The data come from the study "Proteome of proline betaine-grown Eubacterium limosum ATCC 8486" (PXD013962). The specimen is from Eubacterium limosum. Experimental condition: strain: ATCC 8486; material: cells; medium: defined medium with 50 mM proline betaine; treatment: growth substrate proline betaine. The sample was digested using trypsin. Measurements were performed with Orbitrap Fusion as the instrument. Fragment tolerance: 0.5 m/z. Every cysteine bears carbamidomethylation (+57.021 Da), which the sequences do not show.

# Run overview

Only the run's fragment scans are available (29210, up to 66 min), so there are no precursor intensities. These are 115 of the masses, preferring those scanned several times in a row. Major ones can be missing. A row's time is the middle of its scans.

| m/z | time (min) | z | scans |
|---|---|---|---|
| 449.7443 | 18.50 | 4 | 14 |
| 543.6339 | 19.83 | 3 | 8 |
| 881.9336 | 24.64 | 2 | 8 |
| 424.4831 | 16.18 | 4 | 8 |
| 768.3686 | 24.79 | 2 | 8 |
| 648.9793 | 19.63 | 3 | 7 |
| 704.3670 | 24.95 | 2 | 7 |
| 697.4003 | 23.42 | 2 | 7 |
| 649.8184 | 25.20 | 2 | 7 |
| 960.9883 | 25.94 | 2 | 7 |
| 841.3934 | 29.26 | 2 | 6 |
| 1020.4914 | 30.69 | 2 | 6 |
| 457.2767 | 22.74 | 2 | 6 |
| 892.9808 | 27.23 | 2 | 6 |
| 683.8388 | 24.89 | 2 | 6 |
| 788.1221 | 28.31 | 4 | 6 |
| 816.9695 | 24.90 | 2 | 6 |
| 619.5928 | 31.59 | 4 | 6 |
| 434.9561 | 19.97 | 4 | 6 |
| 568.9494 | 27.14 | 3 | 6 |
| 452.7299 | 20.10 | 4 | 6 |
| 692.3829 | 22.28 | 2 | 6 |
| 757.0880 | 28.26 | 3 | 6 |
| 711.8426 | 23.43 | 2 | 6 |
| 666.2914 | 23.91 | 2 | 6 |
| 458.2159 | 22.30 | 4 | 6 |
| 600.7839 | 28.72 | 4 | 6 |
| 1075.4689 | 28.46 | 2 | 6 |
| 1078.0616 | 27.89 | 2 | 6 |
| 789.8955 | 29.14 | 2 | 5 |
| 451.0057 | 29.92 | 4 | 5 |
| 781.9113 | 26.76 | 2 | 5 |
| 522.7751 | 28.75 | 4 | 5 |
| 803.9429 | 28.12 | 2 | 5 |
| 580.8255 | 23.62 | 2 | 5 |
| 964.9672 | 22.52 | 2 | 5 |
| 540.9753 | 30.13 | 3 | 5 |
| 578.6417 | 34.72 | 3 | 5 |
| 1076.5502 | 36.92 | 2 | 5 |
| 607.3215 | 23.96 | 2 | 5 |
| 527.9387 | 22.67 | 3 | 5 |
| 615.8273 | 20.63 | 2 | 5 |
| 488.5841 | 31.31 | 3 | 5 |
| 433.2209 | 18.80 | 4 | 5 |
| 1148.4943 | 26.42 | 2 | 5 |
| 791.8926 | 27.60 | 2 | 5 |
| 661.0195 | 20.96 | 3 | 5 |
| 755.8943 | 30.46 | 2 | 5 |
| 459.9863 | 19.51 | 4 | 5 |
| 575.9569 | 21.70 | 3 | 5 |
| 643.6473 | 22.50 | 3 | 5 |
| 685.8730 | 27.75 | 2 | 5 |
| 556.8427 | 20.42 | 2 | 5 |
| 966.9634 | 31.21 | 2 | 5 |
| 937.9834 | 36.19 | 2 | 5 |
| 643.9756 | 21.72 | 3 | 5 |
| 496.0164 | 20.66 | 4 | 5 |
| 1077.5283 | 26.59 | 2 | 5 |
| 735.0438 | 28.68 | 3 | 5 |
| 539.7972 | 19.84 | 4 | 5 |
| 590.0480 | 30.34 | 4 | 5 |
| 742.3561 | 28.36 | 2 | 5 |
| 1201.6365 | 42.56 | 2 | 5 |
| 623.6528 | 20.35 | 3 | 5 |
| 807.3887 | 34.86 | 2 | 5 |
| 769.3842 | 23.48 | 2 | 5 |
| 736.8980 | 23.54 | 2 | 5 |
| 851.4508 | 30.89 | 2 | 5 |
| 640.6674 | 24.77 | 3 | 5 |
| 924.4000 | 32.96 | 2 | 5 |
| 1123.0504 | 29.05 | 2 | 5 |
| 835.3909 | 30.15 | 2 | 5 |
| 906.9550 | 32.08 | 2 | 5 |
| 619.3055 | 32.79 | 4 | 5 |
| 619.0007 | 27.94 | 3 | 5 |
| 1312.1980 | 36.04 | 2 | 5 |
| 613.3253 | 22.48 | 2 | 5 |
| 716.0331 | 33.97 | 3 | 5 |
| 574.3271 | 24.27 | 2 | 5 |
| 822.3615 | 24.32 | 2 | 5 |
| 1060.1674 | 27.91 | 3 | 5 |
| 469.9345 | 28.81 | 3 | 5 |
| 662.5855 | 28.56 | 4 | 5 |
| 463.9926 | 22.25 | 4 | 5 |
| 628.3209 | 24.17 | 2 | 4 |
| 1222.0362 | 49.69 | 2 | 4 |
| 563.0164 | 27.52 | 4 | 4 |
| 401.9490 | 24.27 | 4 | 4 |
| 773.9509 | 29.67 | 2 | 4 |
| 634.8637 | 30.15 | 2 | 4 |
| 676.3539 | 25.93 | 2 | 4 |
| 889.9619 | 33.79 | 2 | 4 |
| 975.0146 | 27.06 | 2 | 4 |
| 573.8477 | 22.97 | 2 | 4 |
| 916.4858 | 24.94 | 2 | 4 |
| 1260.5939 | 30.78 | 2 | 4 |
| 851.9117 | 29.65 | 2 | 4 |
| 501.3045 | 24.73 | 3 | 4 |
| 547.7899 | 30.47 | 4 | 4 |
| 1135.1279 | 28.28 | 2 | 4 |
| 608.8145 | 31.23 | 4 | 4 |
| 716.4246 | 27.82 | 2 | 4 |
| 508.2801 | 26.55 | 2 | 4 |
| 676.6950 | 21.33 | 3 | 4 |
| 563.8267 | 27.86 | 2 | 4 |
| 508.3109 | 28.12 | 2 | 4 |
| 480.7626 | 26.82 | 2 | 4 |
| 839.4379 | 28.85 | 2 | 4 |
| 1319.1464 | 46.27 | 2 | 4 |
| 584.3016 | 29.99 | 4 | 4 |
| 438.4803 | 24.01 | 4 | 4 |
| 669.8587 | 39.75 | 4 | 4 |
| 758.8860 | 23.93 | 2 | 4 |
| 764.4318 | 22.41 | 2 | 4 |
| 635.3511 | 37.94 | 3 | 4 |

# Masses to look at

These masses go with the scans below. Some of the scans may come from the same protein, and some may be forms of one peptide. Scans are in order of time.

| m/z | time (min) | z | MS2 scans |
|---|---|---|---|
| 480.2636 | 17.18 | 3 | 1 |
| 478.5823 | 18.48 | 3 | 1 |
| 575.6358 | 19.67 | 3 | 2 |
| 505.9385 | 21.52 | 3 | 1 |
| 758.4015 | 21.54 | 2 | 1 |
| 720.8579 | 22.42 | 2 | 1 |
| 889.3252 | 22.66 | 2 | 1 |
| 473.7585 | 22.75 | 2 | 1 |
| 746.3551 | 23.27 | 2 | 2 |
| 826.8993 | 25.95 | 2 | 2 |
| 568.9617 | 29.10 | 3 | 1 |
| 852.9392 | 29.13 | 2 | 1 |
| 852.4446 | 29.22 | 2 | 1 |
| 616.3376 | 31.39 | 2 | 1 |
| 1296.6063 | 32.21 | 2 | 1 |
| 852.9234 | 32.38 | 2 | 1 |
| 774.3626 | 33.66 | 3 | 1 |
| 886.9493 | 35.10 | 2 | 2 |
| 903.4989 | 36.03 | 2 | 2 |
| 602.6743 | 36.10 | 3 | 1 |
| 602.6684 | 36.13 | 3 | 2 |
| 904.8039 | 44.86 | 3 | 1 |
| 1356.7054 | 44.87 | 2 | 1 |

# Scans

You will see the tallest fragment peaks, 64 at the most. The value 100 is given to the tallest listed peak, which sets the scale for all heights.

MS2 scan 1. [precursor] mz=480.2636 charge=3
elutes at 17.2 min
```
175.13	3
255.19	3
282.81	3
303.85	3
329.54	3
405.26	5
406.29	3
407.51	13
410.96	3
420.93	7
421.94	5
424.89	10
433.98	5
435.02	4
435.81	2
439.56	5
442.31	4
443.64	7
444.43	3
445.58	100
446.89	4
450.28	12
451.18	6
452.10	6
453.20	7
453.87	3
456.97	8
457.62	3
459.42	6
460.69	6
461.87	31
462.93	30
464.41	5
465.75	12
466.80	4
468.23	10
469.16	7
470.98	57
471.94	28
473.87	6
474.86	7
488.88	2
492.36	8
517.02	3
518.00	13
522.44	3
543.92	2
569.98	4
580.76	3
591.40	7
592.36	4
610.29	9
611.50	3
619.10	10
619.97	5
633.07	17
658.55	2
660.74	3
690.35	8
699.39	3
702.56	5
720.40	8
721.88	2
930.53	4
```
Interpreted peaks: y1 +R 175.13, y3 +TE 405.26, y5 +GE 591.40, y6 +E 720.40, y8 +PI 930.53, y8²⁺ 465.75, b7²⁺ 424.89, b9²⁺ +GE 518.00, b4-NH3 492.36, b11²⁺ or y11-H2O²⁺ 633.07
Rank 1: RRPVPIEGETER (almost certain, 99%)

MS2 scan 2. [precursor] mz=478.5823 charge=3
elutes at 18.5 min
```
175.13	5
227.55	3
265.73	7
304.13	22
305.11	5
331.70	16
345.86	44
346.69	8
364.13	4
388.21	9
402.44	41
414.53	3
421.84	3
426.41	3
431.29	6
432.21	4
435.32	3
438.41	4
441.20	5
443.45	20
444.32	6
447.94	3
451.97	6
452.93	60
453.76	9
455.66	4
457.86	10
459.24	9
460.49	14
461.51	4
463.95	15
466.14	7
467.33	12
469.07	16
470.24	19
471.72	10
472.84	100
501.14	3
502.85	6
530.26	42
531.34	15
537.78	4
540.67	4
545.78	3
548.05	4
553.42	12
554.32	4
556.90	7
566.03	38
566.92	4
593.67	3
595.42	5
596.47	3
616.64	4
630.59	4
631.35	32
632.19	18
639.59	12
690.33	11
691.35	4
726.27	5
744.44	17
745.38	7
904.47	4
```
Interpreted peaks: y1 +R 175.13, y2 +E 304.13, y4 +PE 530.26, y5 +T 631.35, y6 +L 744.44, y7²⁺ +H 441.20, y11²⁺ 639.59, b5 553.42, b6 +H 690.33, b6²⁺ 345.86, b7²⁺ +L 402.44, b8 +T 904.47, b8²⁺ 452.93, b10²⁺ +PE 566.03, precursor-H2O³⁺ 472.84, y4+i 531.34, b5+i 554.32, b6+i 691.35, y6+i 745.38
Rank 1: RPPMAHLTPEER (almost certain, 99%)

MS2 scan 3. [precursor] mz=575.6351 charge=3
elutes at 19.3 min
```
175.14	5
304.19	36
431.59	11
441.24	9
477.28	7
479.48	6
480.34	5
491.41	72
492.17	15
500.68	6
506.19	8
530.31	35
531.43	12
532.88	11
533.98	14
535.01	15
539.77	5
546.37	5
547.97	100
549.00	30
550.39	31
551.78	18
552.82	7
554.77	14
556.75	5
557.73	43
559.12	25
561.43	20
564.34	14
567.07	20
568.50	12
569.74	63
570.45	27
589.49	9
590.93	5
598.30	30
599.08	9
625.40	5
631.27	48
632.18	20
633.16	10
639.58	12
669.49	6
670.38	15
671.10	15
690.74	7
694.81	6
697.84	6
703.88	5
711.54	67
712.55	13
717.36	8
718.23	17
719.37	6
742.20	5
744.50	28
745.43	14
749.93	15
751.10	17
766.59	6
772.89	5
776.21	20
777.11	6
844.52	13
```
Relative to scan 2, this peptide measures about 291.16 Da heavier. The peaks in common include scan 2's y1, y2, y4, y5, y6, y7²⁺ and y11²⁺. Moved by the same mass, divided by the ion's charge: scan 2's b5 to 844.52 (b7 here), b6²⁺ to 491.41 (b8²⁺ here), b7²⁺ to 547.97 (b9²⁺ here), b8²⁺ to 598.30 (b10²⁺ here), b10²⁺ to 711.54 (b12²⁺ here).
Interpreted peaks: y1 +R 175.14, y2 +E 304.19, y4 +PE 530.31, y5 +T 631.27, y6 +L 744.50, y7²⁺ +H 441.24, y10²⁺ +PMA 590.93, y11²⁺ +P 639.58, y12²⁺ +R 717.36, b7 844.52, b8²⁺ +H 491.41, b9²⁺ +L 547.97, b10²⁺ +T 598.30, b12²⁺ +PE 711.54, b13²⁺ +E 776.21, b5-NH3 625.40, b10-H2O²⁺ 589.49, precursor-H2O³⁺ 569.74, y4+i 531.43, y5+i 632.18, y6+i 745.43
Rank 1: YKRPPMAHLTPEER (almost certain, 99%)

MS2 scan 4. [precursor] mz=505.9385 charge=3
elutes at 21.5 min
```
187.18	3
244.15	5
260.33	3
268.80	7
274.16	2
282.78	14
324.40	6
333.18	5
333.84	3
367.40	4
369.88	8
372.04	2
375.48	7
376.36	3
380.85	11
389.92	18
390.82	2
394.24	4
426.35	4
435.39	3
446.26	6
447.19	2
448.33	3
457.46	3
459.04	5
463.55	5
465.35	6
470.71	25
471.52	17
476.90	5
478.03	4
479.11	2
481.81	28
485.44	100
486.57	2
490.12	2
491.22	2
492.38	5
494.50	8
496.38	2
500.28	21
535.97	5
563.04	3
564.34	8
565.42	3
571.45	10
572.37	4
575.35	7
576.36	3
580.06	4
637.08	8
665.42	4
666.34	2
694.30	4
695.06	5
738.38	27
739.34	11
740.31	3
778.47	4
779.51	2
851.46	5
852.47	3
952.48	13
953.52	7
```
Interpreted peaks: y2 +PK 244.15, y4 +AM 446.26, y5 +E 575.35, y6 +Y 738.38, y7 +I 851.46, y7²⁺ 426.35, y8 +T 952.48, y8²⁺ 476.90, b4 394.24, b5 +A 465.35, b6 +V 564.34, b6²⁺ 282.78, b7 +T 665.42, b7²⁺ 333.18, b8 +I 778.47, b8²⁺ 389.92, b10²⁺ +YE 535.97, b11²⁺ +A 571.45, b12²⁺ +M 637.08, b8-H2O²⁺ 380.85, precursor-H2O³⁺ 500.28, b6+i 565.42, y5+i 576.36, b7+i 666.34, y6+i 739.34, b8+i 779.51, y7+i 852.47, y8+i 953.52
Rank 1: KAGHAVTIYEAMPK (almost certain, 99%)

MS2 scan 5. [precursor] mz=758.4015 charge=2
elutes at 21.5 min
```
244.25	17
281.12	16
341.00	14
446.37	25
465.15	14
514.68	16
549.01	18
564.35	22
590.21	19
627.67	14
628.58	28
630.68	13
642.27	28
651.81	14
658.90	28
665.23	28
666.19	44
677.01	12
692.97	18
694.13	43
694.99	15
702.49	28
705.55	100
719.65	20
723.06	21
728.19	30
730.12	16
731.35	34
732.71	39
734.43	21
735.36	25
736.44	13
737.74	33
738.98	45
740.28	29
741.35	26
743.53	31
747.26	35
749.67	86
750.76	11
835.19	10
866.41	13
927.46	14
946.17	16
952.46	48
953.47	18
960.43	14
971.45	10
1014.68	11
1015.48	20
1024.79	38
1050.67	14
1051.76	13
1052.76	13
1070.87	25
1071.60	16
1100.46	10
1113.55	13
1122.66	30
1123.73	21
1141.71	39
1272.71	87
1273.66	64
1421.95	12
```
Same neutral mass as scan 4, in a different charge state and at about the same time. Shared peaks include scan 4's b5, b6, b7, y2, y4 and y8.
Interpreted peaks: y2 +PK 244.25, y4 +AM 446.37, y8 952.46, y10 +AV 1122.66, y11²⁺ +H 630.68, y12²⁺ +G 658.90, b5 465.15, b6 +V 564.35, b7 +T 665.23, b11 1141.71, b12 +M 1272.71, precursor-H2O²⁺ 749.67, y8+i 953.47, b12+i 1273.66
Rank 1: KAGHAVTIYEAMPK (almost certain, 99%)

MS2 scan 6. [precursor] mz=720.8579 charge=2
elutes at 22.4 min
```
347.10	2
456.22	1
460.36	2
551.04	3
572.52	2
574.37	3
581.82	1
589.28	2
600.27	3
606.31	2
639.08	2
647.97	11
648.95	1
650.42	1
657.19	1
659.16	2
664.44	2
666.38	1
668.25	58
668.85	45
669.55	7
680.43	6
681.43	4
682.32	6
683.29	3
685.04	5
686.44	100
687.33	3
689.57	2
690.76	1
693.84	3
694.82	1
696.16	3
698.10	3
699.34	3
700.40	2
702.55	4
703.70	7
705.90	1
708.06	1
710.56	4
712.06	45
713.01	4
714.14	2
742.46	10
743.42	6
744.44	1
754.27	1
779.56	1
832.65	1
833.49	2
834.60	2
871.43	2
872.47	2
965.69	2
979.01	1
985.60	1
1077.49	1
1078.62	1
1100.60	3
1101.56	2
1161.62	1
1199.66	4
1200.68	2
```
Interpreted peaks: y4 460.36, y5 +N 574.37, y7 +PA 742.46, y8 +E 871.43, y10 +N(deam)N 1100.60, y11 +V 1199.66, b6 699.34, y12-H2O²⁺ 647.97, b6-NH3 682.32, precursor-H2O²⁺ 712.06, b6-NH3+i 683.29, b6+i 700.40, y7+i 743.42, y10+i 1101.56, y11+i 1200.68
Rank 1: QIVN(deam)NEPANLGDR (highly likely, 95%)

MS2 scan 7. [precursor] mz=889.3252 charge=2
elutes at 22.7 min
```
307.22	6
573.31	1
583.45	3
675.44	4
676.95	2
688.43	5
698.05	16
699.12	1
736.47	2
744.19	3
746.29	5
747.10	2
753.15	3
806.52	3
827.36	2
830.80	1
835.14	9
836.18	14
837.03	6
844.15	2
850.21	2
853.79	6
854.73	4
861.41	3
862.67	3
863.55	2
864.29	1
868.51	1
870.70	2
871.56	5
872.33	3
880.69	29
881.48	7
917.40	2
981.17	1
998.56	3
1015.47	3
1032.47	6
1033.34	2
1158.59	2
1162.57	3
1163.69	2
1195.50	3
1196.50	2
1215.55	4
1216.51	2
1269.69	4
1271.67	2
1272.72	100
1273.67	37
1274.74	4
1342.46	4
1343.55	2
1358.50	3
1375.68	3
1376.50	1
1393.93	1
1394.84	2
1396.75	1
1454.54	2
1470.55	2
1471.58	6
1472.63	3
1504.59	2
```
Interpreted peaks: y2 +CK 307.22, y4 +FE 583.45, y5 +Y 746.29, y6 +D 861.41, y7 +H 998.56, y9 +GC 1215.55, y10 +C 1375.68, y10²⁺ 688.43, y11 +E 1504.59, b7 917.40, b8 +D 1032.47, b9 +Y 1195.50, b10 +F 1342.46, b11 +E 1471.58, y10-NH3 1358.50, precursor-H2O²⁺ 880.69, y5+i 747.10, b8+i 1033.34, b9+i 1196.50, y9+i 1216.51, b10+i 1343.55, y10+i 1376.50, b11+i 1472.63
Rank 1: CLECGCHDYFECK (almost certain, 99%)

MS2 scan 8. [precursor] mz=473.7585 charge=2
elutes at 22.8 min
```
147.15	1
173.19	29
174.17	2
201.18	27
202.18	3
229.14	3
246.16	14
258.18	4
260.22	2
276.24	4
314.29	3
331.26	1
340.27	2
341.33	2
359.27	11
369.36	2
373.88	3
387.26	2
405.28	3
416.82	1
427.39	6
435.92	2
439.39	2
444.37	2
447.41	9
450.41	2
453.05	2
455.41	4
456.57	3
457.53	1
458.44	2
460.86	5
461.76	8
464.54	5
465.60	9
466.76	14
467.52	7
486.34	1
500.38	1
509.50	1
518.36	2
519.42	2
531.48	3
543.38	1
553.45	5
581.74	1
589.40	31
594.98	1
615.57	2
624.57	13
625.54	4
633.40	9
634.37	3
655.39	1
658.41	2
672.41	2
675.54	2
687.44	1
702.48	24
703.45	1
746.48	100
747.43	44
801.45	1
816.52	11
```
Interpreted peaks: y2 +IK 260.22, y5 +DEE 633.40, y6 +L 746.48, y6²⁺ 373.88, b2 +TV 201.18, b3 +L 314.29, a2 173.19, y5+i 634.37, y6+i 747.43
Rank 1: TVLDEEIK (highly likely, 95%)

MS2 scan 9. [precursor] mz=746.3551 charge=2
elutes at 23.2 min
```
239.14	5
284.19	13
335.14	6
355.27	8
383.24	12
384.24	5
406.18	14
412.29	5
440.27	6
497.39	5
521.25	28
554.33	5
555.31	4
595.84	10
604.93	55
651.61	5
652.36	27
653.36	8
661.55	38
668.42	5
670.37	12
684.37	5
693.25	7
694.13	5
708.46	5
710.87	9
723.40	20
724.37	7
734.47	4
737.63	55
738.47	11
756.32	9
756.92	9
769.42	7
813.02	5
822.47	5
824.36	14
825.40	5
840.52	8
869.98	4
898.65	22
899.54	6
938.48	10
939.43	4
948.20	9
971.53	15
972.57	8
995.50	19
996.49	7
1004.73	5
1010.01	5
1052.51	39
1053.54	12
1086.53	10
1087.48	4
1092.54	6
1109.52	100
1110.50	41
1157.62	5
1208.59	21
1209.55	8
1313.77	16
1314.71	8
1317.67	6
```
Interpreted peaks: y2 +CR 335.14, y3 +A 406.18, y4 +D 521.25, y5 +M 652.36, y6 +A 723.40, y7 +T 824.36, y8 +N 938.48, y9 +G 995.50, y10 +G 1052.51, y11 +G 1109.52, y12 +V 1208.59, y12²⁺ 604.93, y13²⁺ +I 661.55, b3 +VAI 284.19, b4 +V 383.24, b5 +G 440.27, b6 +G 497.39, b7 +G 554.33, b8 +N 668.42, b9 +T 769.42, b10 +A 840.52, b11 +M 971.53, b12 +D 1086.53, b13 +A 1157.62, b14 +C 1317.67, y11-NH3 1092.54, y12-H2O²⁺ 595.84, b10-H2O 822.47, a4 355.27, a5 412.29, precursor-H2O²⁺ 737.63, y5+i 653.36, y6+i 724.37, y7+i 825.40, y8+i 939.43, b11+i 972.57, y9+i 996.49, y10+i 1053.54, b12+i 1087.48, y11+i 1110.50, y12+i 1209.55
Rank 1: VAIVGGGNTAMDACR (almost certain, 99%)

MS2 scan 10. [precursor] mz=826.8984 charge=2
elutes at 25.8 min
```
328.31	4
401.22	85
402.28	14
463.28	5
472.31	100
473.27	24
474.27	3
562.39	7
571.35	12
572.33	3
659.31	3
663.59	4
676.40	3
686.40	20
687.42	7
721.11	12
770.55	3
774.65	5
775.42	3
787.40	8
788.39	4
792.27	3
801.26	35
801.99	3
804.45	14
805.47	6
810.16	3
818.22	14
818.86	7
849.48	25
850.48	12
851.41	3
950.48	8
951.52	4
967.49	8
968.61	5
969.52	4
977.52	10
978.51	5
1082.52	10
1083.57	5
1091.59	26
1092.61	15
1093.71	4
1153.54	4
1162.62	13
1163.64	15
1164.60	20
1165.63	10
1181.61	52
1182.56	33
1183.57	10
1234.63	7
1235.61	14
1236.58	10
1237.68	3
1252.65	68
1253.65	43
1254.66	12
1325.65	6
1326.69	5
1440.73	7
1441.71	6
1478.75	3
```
Interpreted peaks: y3 +PER 401.22, y4 +A 472.31, y5 +V 571.35, y6 +D 686.40, y7 +Y 849.48, y8 +Q 977.52, y9 +N 1091.59, y10 +A 1162.62, y11 +Y 1325.65, y11²⁺ 663.59, y12 +D 1440.73, y12²⁺ 721.11, y13²⁺ +V 770.55, b3 +LVD 328.31, b5 +YA 562.39, b6 +N 676.40, b7 +Q 804.45, b8 +Y 967.49, b9 +D 1082.52, b10 +V 1181.61, b11 +A 1252.65, b13 +PE 1478.75, b6-NH3 659.31, b7-NH3 787.40, b8-NH3 950.48, b10-H2O 1163.64, b10-NH3 1164.60, b11-H2O 1234.63, b11-NH3 1235.61, a4 463.28, a10 1153.54, precursor-H2O²⁺ 818.22, y3+i 402.28, y5+i 572.33, y6+i 687.42, b7-NH3+i 788.39, b7+i 805.47, y7+i 850.48, b8-NH3+i 951.52, b8+i 968.61, y8+i 978.51, b9+i 1083.57, y9+i 1092.61, b10-NH3+i 1165.63, b10+i 1182.56, b11-NH3+i 1236.58, b11+i 1253.65, y11+i 1326.69, y12+i 1441.71
Rank 1: LVDYANQYDVAPER (almost certain, 99%)

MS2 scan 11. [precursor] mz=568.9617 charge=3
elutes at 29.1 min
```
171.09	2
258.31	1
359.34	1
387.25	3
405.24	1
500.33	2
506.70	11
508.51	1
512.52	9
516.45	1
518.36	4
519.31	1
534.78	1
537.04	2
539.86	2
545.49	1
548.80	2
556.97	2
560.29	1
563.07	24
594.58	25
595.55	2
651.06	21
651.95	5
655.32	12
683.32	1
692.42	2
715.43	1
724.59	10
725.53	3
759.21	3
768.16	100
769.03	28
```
Interpreted peaks: y10²⁺ 594.58, y11²⁺ +I 651.06, y12²⁺ +F 724.59, y13²⁺ +S 768.16, y13³⁺ 512.52, b2 +AV 171.09, b5 +SFI 518.36, b4-H2O 387.25, y13-H2O³⁺ or y13-NH3³⁺ 506.70, precursor-H2O³⁺ 563.07, b5+i 519.31
Rank 1: AVSFIN(deam)GYLQGHEIR (more likely than not, 70%)

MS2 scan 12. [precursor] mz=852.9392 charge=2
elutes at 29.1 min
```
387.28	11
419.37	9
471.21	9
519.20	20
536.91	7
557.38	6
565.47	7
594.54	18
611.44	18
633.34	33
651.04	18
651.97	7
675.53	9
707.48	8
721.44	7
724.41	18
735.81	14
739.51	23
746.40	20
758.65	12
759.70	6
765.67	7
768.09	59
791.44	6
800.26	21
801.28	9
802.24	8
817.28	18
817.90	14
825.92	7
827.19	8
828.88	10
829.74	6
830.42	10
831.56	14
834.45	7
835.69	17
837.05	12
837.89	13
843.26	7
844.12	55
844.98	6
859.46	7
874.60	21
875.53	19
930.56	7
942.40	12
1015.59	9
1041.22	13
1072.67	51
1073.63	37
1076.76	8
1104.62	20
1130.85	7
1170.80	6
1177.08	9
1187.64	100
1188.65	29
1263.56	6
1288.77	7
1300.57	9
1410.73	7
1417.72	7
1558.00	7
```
Interpreted peaks: y5 611.44, y6 +Q 739.51, y8 +YL 1015.59, y9 +G 1072.67, y9²⁺ 536.91, y10 +N(deam) 1187.64, y10²⁺ 594.54, y11²⁺ +I 651.04, y12²⁺ +F 724.41, y13²⁺ +S 768.09, b6 633.34, b12 1288.77, b13 +E 1417.72, y6-H2O 721.44, y7-H2O 834.45, b4-H2O 387.28, precursor-H2O²⁺ 844.12, y9+i 1073.63, y10+i 1188.65
Rank 1: AVSFIN(deam)GYLQGHEIR (almost certain, 99%)

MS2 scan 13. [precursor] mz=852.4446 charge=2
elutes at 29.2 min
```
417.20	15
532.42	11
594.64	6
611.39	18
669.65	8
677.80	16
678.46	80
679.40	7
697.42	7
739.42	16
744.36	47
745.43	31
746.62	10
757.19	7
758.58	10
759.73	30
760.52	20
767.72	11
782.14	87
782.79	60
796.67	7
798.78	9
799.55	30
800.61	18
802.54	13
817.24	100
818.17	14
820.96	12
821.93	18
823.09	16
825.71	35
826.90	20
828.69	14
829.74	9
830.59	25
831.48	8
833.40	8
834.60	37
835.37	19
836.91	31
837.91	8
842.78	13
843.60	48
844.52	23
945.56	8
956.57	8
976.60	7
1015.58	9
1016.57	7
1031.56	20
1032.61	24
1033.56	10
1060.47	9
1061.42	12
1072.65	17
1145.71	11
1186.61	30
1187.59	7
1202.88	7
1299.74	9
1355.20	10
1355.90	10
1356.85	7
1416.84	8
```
Relative to scan 12, the neutral mass is about 0.99 Da lighter. Recurring here: that scan's y5, y6, y8, y9 and y13²⁺.
Interpreted peaks: y3 +EIR 417.20, y5 +GH 611.39, y6 +Q 739.42, y8 +YL 1015.58, y9 +G 1072.65, y10 +N 1186.61, y11 +I 1299.74, y13²⁺ +SF 767.72, y14²⁺ +V 817.24, b13 1416.84, precursor-H2O²⁺ 843.60, y10+i 1187.59
Rank 1: AVSFINGYLQGHEIR (almost certain, 99%)

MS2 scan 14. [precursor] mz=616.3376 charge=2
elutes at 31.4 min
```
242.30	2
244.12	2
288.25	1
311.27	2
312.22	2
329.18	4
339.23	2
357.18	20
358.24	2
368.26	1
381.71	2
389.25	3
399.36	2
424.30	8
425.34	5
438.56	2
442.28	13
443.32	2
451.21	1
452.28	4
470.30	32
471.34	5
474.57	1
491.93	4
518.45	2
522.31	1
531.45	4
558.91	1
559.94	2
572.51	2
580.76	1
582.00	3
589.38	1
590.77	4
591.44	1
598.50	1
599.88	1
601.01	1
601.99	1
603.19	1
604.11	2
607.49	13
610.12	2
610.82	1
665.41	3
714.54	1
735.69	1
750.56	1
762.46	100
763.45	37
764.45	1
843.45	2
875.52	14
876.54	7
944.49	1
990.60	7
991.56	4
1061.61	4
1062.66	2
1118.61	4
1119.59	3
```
Interpreted peaks: y2 +LR 288.25, y3 +T 389.25, y5 +FE 665.41, y6 +P 762.46, y6²⁺ 381.71, y7 +L 875.52, y8 +D 990.60, y9 +A 1061.61, y9²⁺ 531.45, y10 +G 1118.61, y10²⁺ 559.94, b4 357.18, b5 +L 470.30, b4-H2O 339.23, b5-H2O 452.28, a4 329.18, a5 442.28, precursor-H2O²⁺ 607.49, b4+i 358.24, b5+i 471.34, y6+i 763.45, y7+i 876.54, y8+i 991.56, y9+i 1062.66, y10+i 1119.59
Rank 1: IGADLPFETLR (almost certain, 99%)

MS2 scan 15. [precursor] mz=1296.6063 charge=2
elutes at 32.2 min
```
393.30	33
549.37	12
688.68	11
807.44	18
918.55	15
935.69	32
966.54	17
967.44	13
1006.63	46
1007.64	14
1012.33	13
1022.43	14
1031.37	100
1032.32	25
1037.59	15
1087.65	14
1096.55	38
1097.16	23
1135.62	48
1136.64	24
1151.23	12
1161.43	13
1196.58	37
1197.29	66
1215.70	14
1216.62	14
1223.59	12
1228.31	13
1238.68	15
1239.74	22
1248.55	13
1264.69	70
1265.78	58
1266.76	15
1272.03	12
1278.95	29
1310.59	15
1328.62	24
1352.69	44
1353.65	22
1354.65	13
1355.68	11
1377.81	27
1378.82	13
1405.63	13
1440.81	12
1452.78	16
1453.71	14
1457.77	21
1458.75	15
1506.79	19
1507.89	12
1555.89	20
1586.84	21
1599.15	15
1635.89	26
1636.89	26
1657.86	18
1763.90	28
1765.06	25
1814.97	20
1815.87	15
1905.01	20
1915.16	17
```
Interpreted peaks: y3 +VFK 393.30, y5 +GV 549.37, y7 +EE 807.44, y8 +Q 935.69, y9 +A 1006.63, y10 +E 1135.62, y11 +E 1264.69, y12 +I 1377.81, y13 +E 1506.79, y14 +E 1635.89, y15 +Q 1763.90, y18²⁺ +PAE 1031.37, y19²⁺ +M 1096.55, y20²⁺ +E 1161.43, y21²⁺ +A 1196.58, b11 1215.70, b12 +I 1328.62, b13 +E 1457.77, b14 +E 1586.84, b15 +A 1657.86, y8-NH3 918.55, y19-H2O²⁺ 1087.65, b13-NH3 1440.81, y9+i 1007.64, y10+i 1136.64, y11+i 1265.78, y12+i 1378.82, b13+i 1458.75, y13+i 1507.89, y14+i 1636.89, y15+i 1765.06
Rank 1: TVAEMPAEQEEIEEAQEEGVVFK (almost certain, 99%)

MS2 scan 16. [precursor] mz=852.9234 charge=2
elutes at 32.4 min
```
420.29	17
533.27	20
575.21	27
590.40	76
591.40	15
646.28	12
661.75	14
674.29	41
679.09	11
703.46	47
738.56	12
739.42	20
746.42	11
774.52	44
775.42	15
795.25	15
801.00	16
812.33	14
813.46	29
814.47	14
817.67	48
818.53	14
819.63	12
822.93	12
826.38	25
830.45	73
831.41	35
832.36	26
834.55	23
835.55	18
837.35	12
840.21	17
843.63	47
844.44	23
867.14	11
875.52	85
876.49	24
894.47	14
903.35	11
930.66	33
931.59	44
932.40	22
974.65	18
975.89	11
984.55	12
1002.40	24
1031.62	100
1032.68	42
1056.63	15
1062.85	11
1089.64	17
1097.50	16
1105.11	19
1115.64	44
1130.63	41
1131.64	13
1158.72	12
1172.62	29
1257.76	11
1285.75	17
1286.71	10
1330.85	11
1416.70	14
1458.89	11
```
Interpreted peaks: y3 +MNR 420.29, y4 +L 533.27, y5 +G 590.40, y6 +L 703.46, y7 +A 774.52, y8 +T 875.52, y9 +V 974.65, y10 +G 1031.62, y11 +V 1130.63, y15²⁺ 817.67, b5 575.21, b6 +V 674.29, b8 +GV 830.45, b9 +T 931.59, b10 +A 1002.40, b11 +L 1115.64, b12 +G 1172.62, b13 +L 1285.75, b14 +M 1416.70, b8-H2O 812.33, b10-H2O 984.55, b11-H2O 1097.50, a6 646.28, precursor-H2O²⁺ 843.63, y5+i 591.40, y7+i 775.42, b8+i 831.41, y8+i 876.49, b9+i 932.40, y10+i 1032.68, y11+i 1131.64, b13+i 1286.71
Rank 1: ACDEVVGVTALGLMNR (almost certain, 99%)

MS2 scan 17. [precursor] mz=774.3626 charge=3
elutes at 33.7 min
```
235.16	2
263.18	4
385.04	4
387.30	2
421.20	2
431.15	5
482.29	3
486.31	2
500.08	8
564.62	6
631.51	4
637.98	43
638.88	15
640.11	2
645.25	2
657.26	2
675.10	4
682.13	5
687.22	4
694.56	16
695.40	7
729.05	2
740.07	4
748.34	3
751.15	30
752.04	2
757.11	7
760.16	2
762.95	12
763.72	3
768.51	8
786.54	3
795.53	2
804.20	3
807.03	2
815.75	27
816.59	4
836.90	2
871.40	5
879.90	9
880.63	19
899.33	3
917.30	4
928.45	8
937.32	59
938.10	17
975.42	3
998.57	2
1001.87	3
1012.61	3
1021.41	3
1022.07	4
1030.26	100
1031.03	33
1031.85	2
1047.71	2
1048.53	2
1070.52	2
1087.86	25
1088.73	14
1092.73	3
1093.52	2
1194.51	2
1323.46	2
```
Interpreted peaks: y3 +IVR 387.30, y5 +PF 631.51, y8 +DDH 998.57, y8²⁺ 500.08, y10²⁺ +FE 637.98, y11²⁺ +I 694.56, y12²⁺ +L 751.15, y13²⁺ +E 815.75, y14²⁺ +E 879.90, y15²⁺ +N 937.32, y17²⁺ +GE 1030.26, y18²⁺ +D 1087.86, b2 +FD 263.18, b10 1194.51, b11 +E 1323.46, b4-H2O 431.15, b8-NH3 917.30, a2 235.16
Rank 1: FDGENEELIFEDDHPFIVR (almost certain, 99%)

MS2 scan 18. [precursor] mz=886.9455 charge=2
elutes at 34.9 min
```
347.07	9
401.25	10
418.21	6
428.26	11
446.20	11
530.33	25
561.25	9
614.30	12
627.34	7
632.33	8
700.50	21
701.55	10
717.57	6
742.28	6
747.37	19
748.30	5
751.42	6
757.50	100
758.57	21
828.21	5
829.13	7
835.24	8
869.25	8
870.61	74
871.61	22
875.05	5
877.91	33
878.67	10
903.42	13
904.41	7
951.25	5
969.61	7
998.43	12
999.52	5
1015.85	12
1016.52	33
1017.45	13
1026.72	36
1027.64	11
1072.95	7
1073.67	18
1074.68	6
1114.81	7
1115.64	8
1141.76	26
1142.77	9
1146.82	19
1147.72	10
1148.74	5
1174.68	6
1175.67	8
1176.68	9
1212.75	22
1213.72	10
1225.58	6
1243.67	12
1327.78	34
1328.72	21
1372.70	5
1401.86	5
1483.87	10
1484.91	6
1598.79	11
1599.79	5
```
Interpreted peaks: y3 +LLR 401.25, y4 +E 530.33, y6 +GI 700.50, y7 +G 757.50, y8 +I 870.61, y9 +V 969.61, y10 +G 1026.72, y11 +D 1141.76, y12 +A 1212.75, y13 +D 1327.78, y15 +GV 1483.87, b3 +CEG 347.07, b4 +V 446.20, b5 +D 561.25, b6 +A 632.33, b7 +D 747.37, b9 +GV 903.42, b10 +I 1016.52, b13 +GGI 1243.67, b14 +E 1372.70, b16 +LL 1598.79, b4-H2O 428.26, b6-H2O 614.30, b10-H2O 998.43, b13-H2O 1225.58, a4 418.21, precursor-H2O²⁺ 877.91, y6+i 701.55, b7+i 748.30, y7+i 758.57, y8+i 871.61, b9+i 904.41, b10+i 1017.45, y10+i 1027.64, y11+i 1142.77, y12+i 1213.72, y13+i 1328.72, y15+i 1484.91, b16+i 1599.79
Rank 1: CEGVDADGVIGGIELLR (almost certain, 99%)

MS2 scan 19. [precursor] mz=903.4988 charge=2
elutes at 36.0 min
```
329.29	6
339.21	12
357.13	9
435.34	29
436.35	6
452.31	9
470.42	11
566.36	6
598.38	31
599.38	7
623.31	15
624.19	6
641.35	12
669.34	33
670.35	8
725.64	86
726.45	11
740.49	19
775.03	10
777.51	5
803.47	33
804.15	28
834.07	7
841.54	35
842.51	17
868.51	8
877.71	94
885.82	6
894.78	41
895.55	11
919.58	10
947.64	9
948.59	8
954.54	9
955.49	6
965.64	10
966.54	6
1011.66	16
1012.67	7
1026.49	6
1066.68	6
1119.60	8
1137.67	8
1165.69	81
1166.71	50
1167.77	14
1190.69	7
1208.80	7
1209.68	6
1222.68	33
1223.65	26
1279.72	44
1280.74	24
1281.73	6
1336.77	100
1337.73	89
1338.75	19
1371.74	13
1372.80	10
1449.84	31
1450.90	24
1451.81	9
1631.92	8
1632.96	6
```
Interpreted peaks: y3 +FLR 435.34, y4 +Y 598.38, y5 +A 669.34, y6 +A 740.49, y7 +T 841.54, y8 +L 954.54, y9 +G 1011.66, y11 +PG 1165.69, y12 +G 1222.68, y13 +G 1279.72, y14 +G 1336.77, y15 +I 1449.84, y15²⁺ 725.64, y16²⁺ +V 775.03, y17²⁺ +G 803.47, b4 357.13, b5 +I 470.42, b8 +GGG 641.35, b12 965.64, b13 +T 1066.68, b14 +A 1137.67, b15 +A 1208.80, b16 +Y 1371.74, b18 +FL 1631.92, b4-H2O 339.21, b5-H2O 452.31, b7-H2O 566.36, b8-H2O 623.31, b10-H2O 777.51, b12-H2O 947.64, b14-H2O 1119.60, b15-H2O 1190.69, a4 329.29, precursor-H2O²⁺ 894.78, y3+i 436.35, y4+i 599.38, b8-H2O+i 624.19, y5+i 670.35, y7+i 842.51, y8+i 955.49, b12+i 966.54, y9+i 1012.67, y11+i 1166.71, b15+i 1209.68, y12+i 1223.65, y13+i 1280.74, y14+i 1337.73, b16+i 1372.80, y15+i 1450.90, b18+i 1632.96
Rank 1: SIGVIGGGPGGLTAAYFLR (almost certain, 99%)

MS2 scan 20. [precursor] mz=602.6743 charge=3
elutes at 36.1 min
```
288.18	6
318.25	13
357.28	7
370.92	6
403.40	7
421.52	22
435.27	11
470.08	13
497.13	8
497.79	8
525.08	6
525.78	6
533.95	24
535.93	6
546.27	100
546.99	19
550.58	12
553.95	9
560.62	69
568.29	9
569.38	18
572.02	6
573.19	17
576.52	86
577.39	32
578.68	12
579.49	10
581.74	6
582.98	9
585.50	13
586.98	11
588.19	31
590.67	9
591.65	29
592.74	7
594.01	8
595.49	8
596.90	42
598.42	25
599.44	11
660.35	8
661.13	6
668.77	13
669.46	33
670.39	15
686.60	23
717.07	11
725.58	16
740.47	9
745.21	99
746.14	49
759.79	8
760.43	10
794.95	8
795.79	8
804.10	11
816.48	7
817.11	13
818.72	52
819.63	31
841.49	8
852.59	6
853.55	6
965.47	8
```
Same neutral mass as scan 19, at another charge and at about the same time. Recurring here: that scan's b4, b12, y3, y4, y5, y6, y7 and y15²⁺.
Interpreted peaks: y2 +LR 288.18, y3 +F 435.27, y4 +Y 598.42, y5 +A 669.46, y6 +A 740.47, y6²⁺ 370.92, y7 +T 841.49, y7²⁺ 421.52, y15²⁺ 725.58, b4 357.28, b11 852.59, b12 +L 965.47, b13²⁺ +T 533.95, b14²⁺ +A 569.38, b16²⁺ +AY 686.60, b18²⁺ +FL 816.48, b13-H2O²⁺ 525.08, b14-H2O²⁺ 560.62, precursor-H2O³⁺ 596.90, y4+i 599.44, y5+i 670.39
Rank 1: SIGVIGGGPGGLTAAYFLR (highly likely, 90%)

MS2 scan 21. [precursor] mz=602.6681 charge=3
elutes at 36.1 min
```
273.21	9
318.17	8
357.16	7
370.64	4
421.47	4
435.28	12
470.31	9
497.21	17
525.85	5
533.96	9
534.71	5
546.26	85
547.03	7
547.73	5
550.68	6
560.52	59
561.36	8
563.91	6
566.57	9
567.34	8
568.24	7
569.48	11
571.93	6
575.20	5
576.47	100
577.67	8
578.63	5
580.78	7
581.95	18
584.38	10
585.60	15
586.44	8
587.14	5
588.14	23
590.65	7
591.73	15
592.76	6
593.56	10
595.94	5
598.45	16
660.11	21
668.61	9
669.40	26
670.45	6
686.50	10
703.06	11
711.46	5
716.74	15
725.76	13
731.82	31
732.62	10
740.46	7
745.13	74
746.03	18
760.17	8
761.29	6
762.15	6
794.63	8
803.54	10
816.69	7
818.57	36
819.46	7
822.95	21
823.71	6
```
The same neutral mass as scan 19, at another charge and at about the same time. Recurring here: that scan's b4, b5, y3, y4, y5, y6, y15²⁺ and y17²⁺.
Interpreted peaks: y3 +FLR 435.28, y4 +Y 598.45, y5 +A 669.40, y6 +A 740.46, y15²⁺ 725.76, y17²⁺ +GV 803.54, b4 357.16, b5 +I 470.31, b7 +GG 584.38, b13²⁺ 533.96, b14²⁺ +A 569.48, b16²⁺ +AY 686.50, b14-H2O²⁺ 560.52, y5+i 670.45
Rank 1: SIGVIGGGPGGLTAAYFLR (almost certain, 99%)

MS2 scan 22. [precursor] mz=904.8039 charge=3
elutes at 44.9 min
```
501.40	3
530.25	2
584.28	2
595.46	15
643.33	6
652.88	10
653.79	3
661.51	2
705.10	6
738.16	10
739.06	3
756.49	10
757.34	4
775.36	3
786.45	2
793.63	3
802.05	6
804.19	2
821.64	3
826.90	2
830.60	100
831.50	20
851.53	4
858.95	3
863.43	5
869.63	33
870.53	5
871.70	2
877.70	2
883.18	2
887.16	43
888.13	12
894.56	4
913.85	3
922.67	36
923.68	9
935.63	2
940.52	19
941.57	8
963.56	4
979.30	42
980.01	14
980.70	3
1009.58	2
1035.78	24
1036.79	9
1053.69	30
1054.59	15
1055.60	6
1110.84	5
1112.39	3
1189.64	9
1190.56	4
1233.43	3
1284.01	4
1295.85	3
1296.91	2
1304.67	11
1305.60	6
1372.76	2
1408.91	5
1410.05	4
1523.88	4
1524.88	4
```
Interpreted peaks: y9 963.56, y11 +PE 1189.64, y11²⁺ 595.46, y12 +D 1304.67, y12²⁺ 652.88, y14²⁺ +GI 738.16, y16²⁺ +GQ 830.60, y17²⁺ +I 887.16, y18²⁺ +A 922.67, y19²⁺ +L 979.30, y20²⁺ +I 1035.78, b7 756.49, b8 +L 869.63, b9 +A 940.52, b10 +I 1053.69, b11 +G 1110.84, b13 +QG 1295.85, b14 +I 1408.91, b14²⁺ 705.10, b15 +D 1523.88, b8-H2O 851.53, b7+i 757.34, b8+i 870.53, b9+i 941.57, b10+i 1054.59, y11+i 1190.56, b13+i 1296.91, y12+i 1305.60, b14+i 1410.05, b15+i 1524.88
Rank 1: IDVDTVILAIGQGIDPEGMDGLELTK (about even, 45%) or IDVDTVILAIGQGIDPEGMDGIELTK (about even, 45%)

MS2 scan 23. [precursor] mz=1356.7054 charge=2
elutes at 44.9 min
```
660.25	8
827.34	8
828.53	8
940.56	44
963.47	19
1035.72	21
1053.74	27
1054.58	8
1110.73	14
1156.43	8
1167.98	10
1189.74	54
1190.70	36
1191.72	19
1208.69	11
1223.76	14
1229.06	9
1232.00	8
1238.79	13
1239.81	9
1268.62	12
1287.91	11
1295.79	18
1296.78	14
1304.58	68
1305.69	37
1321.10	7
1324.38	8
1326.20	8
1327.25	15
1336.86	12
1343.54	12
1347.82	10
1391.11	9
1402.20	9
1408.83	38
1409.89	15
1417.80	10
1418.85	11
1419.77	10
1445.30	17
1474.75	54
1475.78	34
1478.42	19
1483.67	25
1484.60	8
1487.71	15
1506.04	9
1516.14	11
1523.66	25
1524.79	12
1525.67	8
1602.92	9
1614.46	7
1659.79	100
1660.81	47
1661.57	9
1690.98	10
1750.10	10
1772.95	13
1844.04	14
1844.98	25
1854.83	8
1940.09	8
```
Interpreted peaks: y6 660.25, y9 +GMD 963.47, y11 +PE 1189.74, y12 +D 1304.58, y13 +I 1417.80, y14 +G 1474.75, y16 +GQ 1659.79, y17 +I 1772.95, y18 +A 1844.04, b9 940.56, b10 +I 1053.74, b11 +G 1110.73, b12 +Q 1238.79, b13 +G 1295.79, b14 +I 1408.83, b17 +DPE 1750.10, y19-NH3 1940.09, b10-H2O or y20²⁺ 1035.72, b16-H2O or y15 1602.92, precursor-H2O²⁺ 1347.82, b10+i 1054.58, y11+i 1190.70, b12+i 1239.81, b13+i 1296.78, y12+i 1305.69, b14+i 1409.89, y13+i 1418.85, y14+i 1475.78, y16+i 1660.81
Rank 1: IDVDTVILAIGQGIDPEGMDGLELTK (about even, 45%) or IDVDTVILAIGQGIDPEGMDGIELTK (about even, 45%)

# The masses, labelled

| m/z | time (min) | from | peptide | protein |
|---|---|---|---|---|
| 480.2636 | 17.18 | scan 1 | RRPVPIEGETER | NAD(P)-binding protein (A0ABT5UP82) |
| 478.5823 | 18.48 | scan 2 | RPPMAHLTPEER | NAD(P)-binding protein (A0ABT5UP82) |
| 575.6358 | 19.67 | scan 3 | YKRPPMAHLTPEER | NAD(P)-binding protein (A0ABT5UP82) |
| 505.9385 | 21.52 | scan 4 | KAGHAVTIYEAMPK | NAD(P)-binding protein (A0ABT5UP82) |
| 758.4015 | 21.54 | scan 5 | KAGHAVTIYEAMPK | NAD(P)-binding protein (A0ABT5UP82) |
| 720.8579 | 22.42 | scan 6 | QIVN(deam)NEPANLGDR | NAD(P)-binding protein (A0ABT5UP82) |
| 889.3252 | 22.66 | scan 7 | CLECGCHDYFECK | NAD(P)-binding protein (A0ABT5UP82) |
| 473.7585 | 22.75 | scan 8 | TVLDEEIK | NAD(P)-binding protein (A0ABT5UP82) |
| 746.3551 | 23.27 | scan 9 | VAIVGGGNTAMDACR | NAD(P)-binding protein (A0ABT5UP82) |
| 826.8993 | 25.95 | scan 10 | LVDYANQYDVAPER | NAD(P)-binding protein (A0ABT5UP82) |
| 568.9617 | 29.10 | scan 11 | AVSFIN(deam)GYLQGHEIR (uncertain) | NAD(P)-binding protein (A0ABT5UP82), if the peptide is right |
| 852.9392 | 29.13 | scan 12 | AVSFIN(deam)GYLQGHEIR | NAD(P)-binding protein (A0ABT5UP82) |
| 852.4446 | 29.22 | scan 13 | AVSFINGYLQGHEIR | NAD(P)-binding protein (A0ABT5UP82) |
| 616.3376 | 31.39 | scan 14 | IGADLPFETLR | NAD(P)-binding protein (A0ABT5UP82) |
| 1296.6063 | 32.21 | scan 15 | TVAEMPAEQEEIEEAQEEGVVFK | NAD(P)-binding protein (A0ABT5UP82) |
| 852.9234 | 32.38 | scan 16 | ACDEVVGVTALGLMNR | NAD(P)-binding protein (A0ABT5UP82) |
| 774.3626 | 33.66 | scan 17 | FDGENEELIFEDDHPFIVR | NAD(P)-binding protein (A0ABT5UP82) |
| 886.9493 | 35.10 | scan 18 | CEGVDADGVIGGIELLR | NAD(P)-binding protein (A0ABT5UP82) |
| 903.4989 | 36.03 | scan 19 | SIGVIGGGPGGLTAAYFLR | NAD(P)-binding protein (A0ABT5UP82) |
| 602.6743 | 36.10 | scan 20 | SIGVIGGGPGGLTAAYFLR | NAD(P)-binding protein (A0ABT5UP82) |
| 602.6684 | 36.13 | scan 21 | SIGVIGGGPGGLTAAYFLR | NAD(P)-binding protein (A0ABT5UP82) |
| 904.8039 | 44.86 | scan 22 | IDVDTVILAIGQGIDPEGMDGLELTK (I or L uncertain) | NAD(P)-binding protein (A0ABT5UP82) |
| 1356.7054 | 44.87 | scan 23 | IDVDTVILAIGQGIDPEGMDGLELTK (I or L uncertain) | NAD(P)-binding protein (A0ABT5UP82) |

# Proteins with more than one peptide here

- Scans 1, 2, 3, 4, 5, 6, 7, 8, 9, 10, 12, 13, 14, 15, 16, 17, 18, 19, 20, 21, 22 and 23: 17 peptides of NAD(P)-binding protein (PTZ04_05920, A0ABT5UP82). These scans cover residues 194-226, 243-250, 265-275, 295-339, 356-378, 413-450, 492-506, 529-542, 565-610 and 624-639 of its 1168 residues. Scan 11 may belong here too.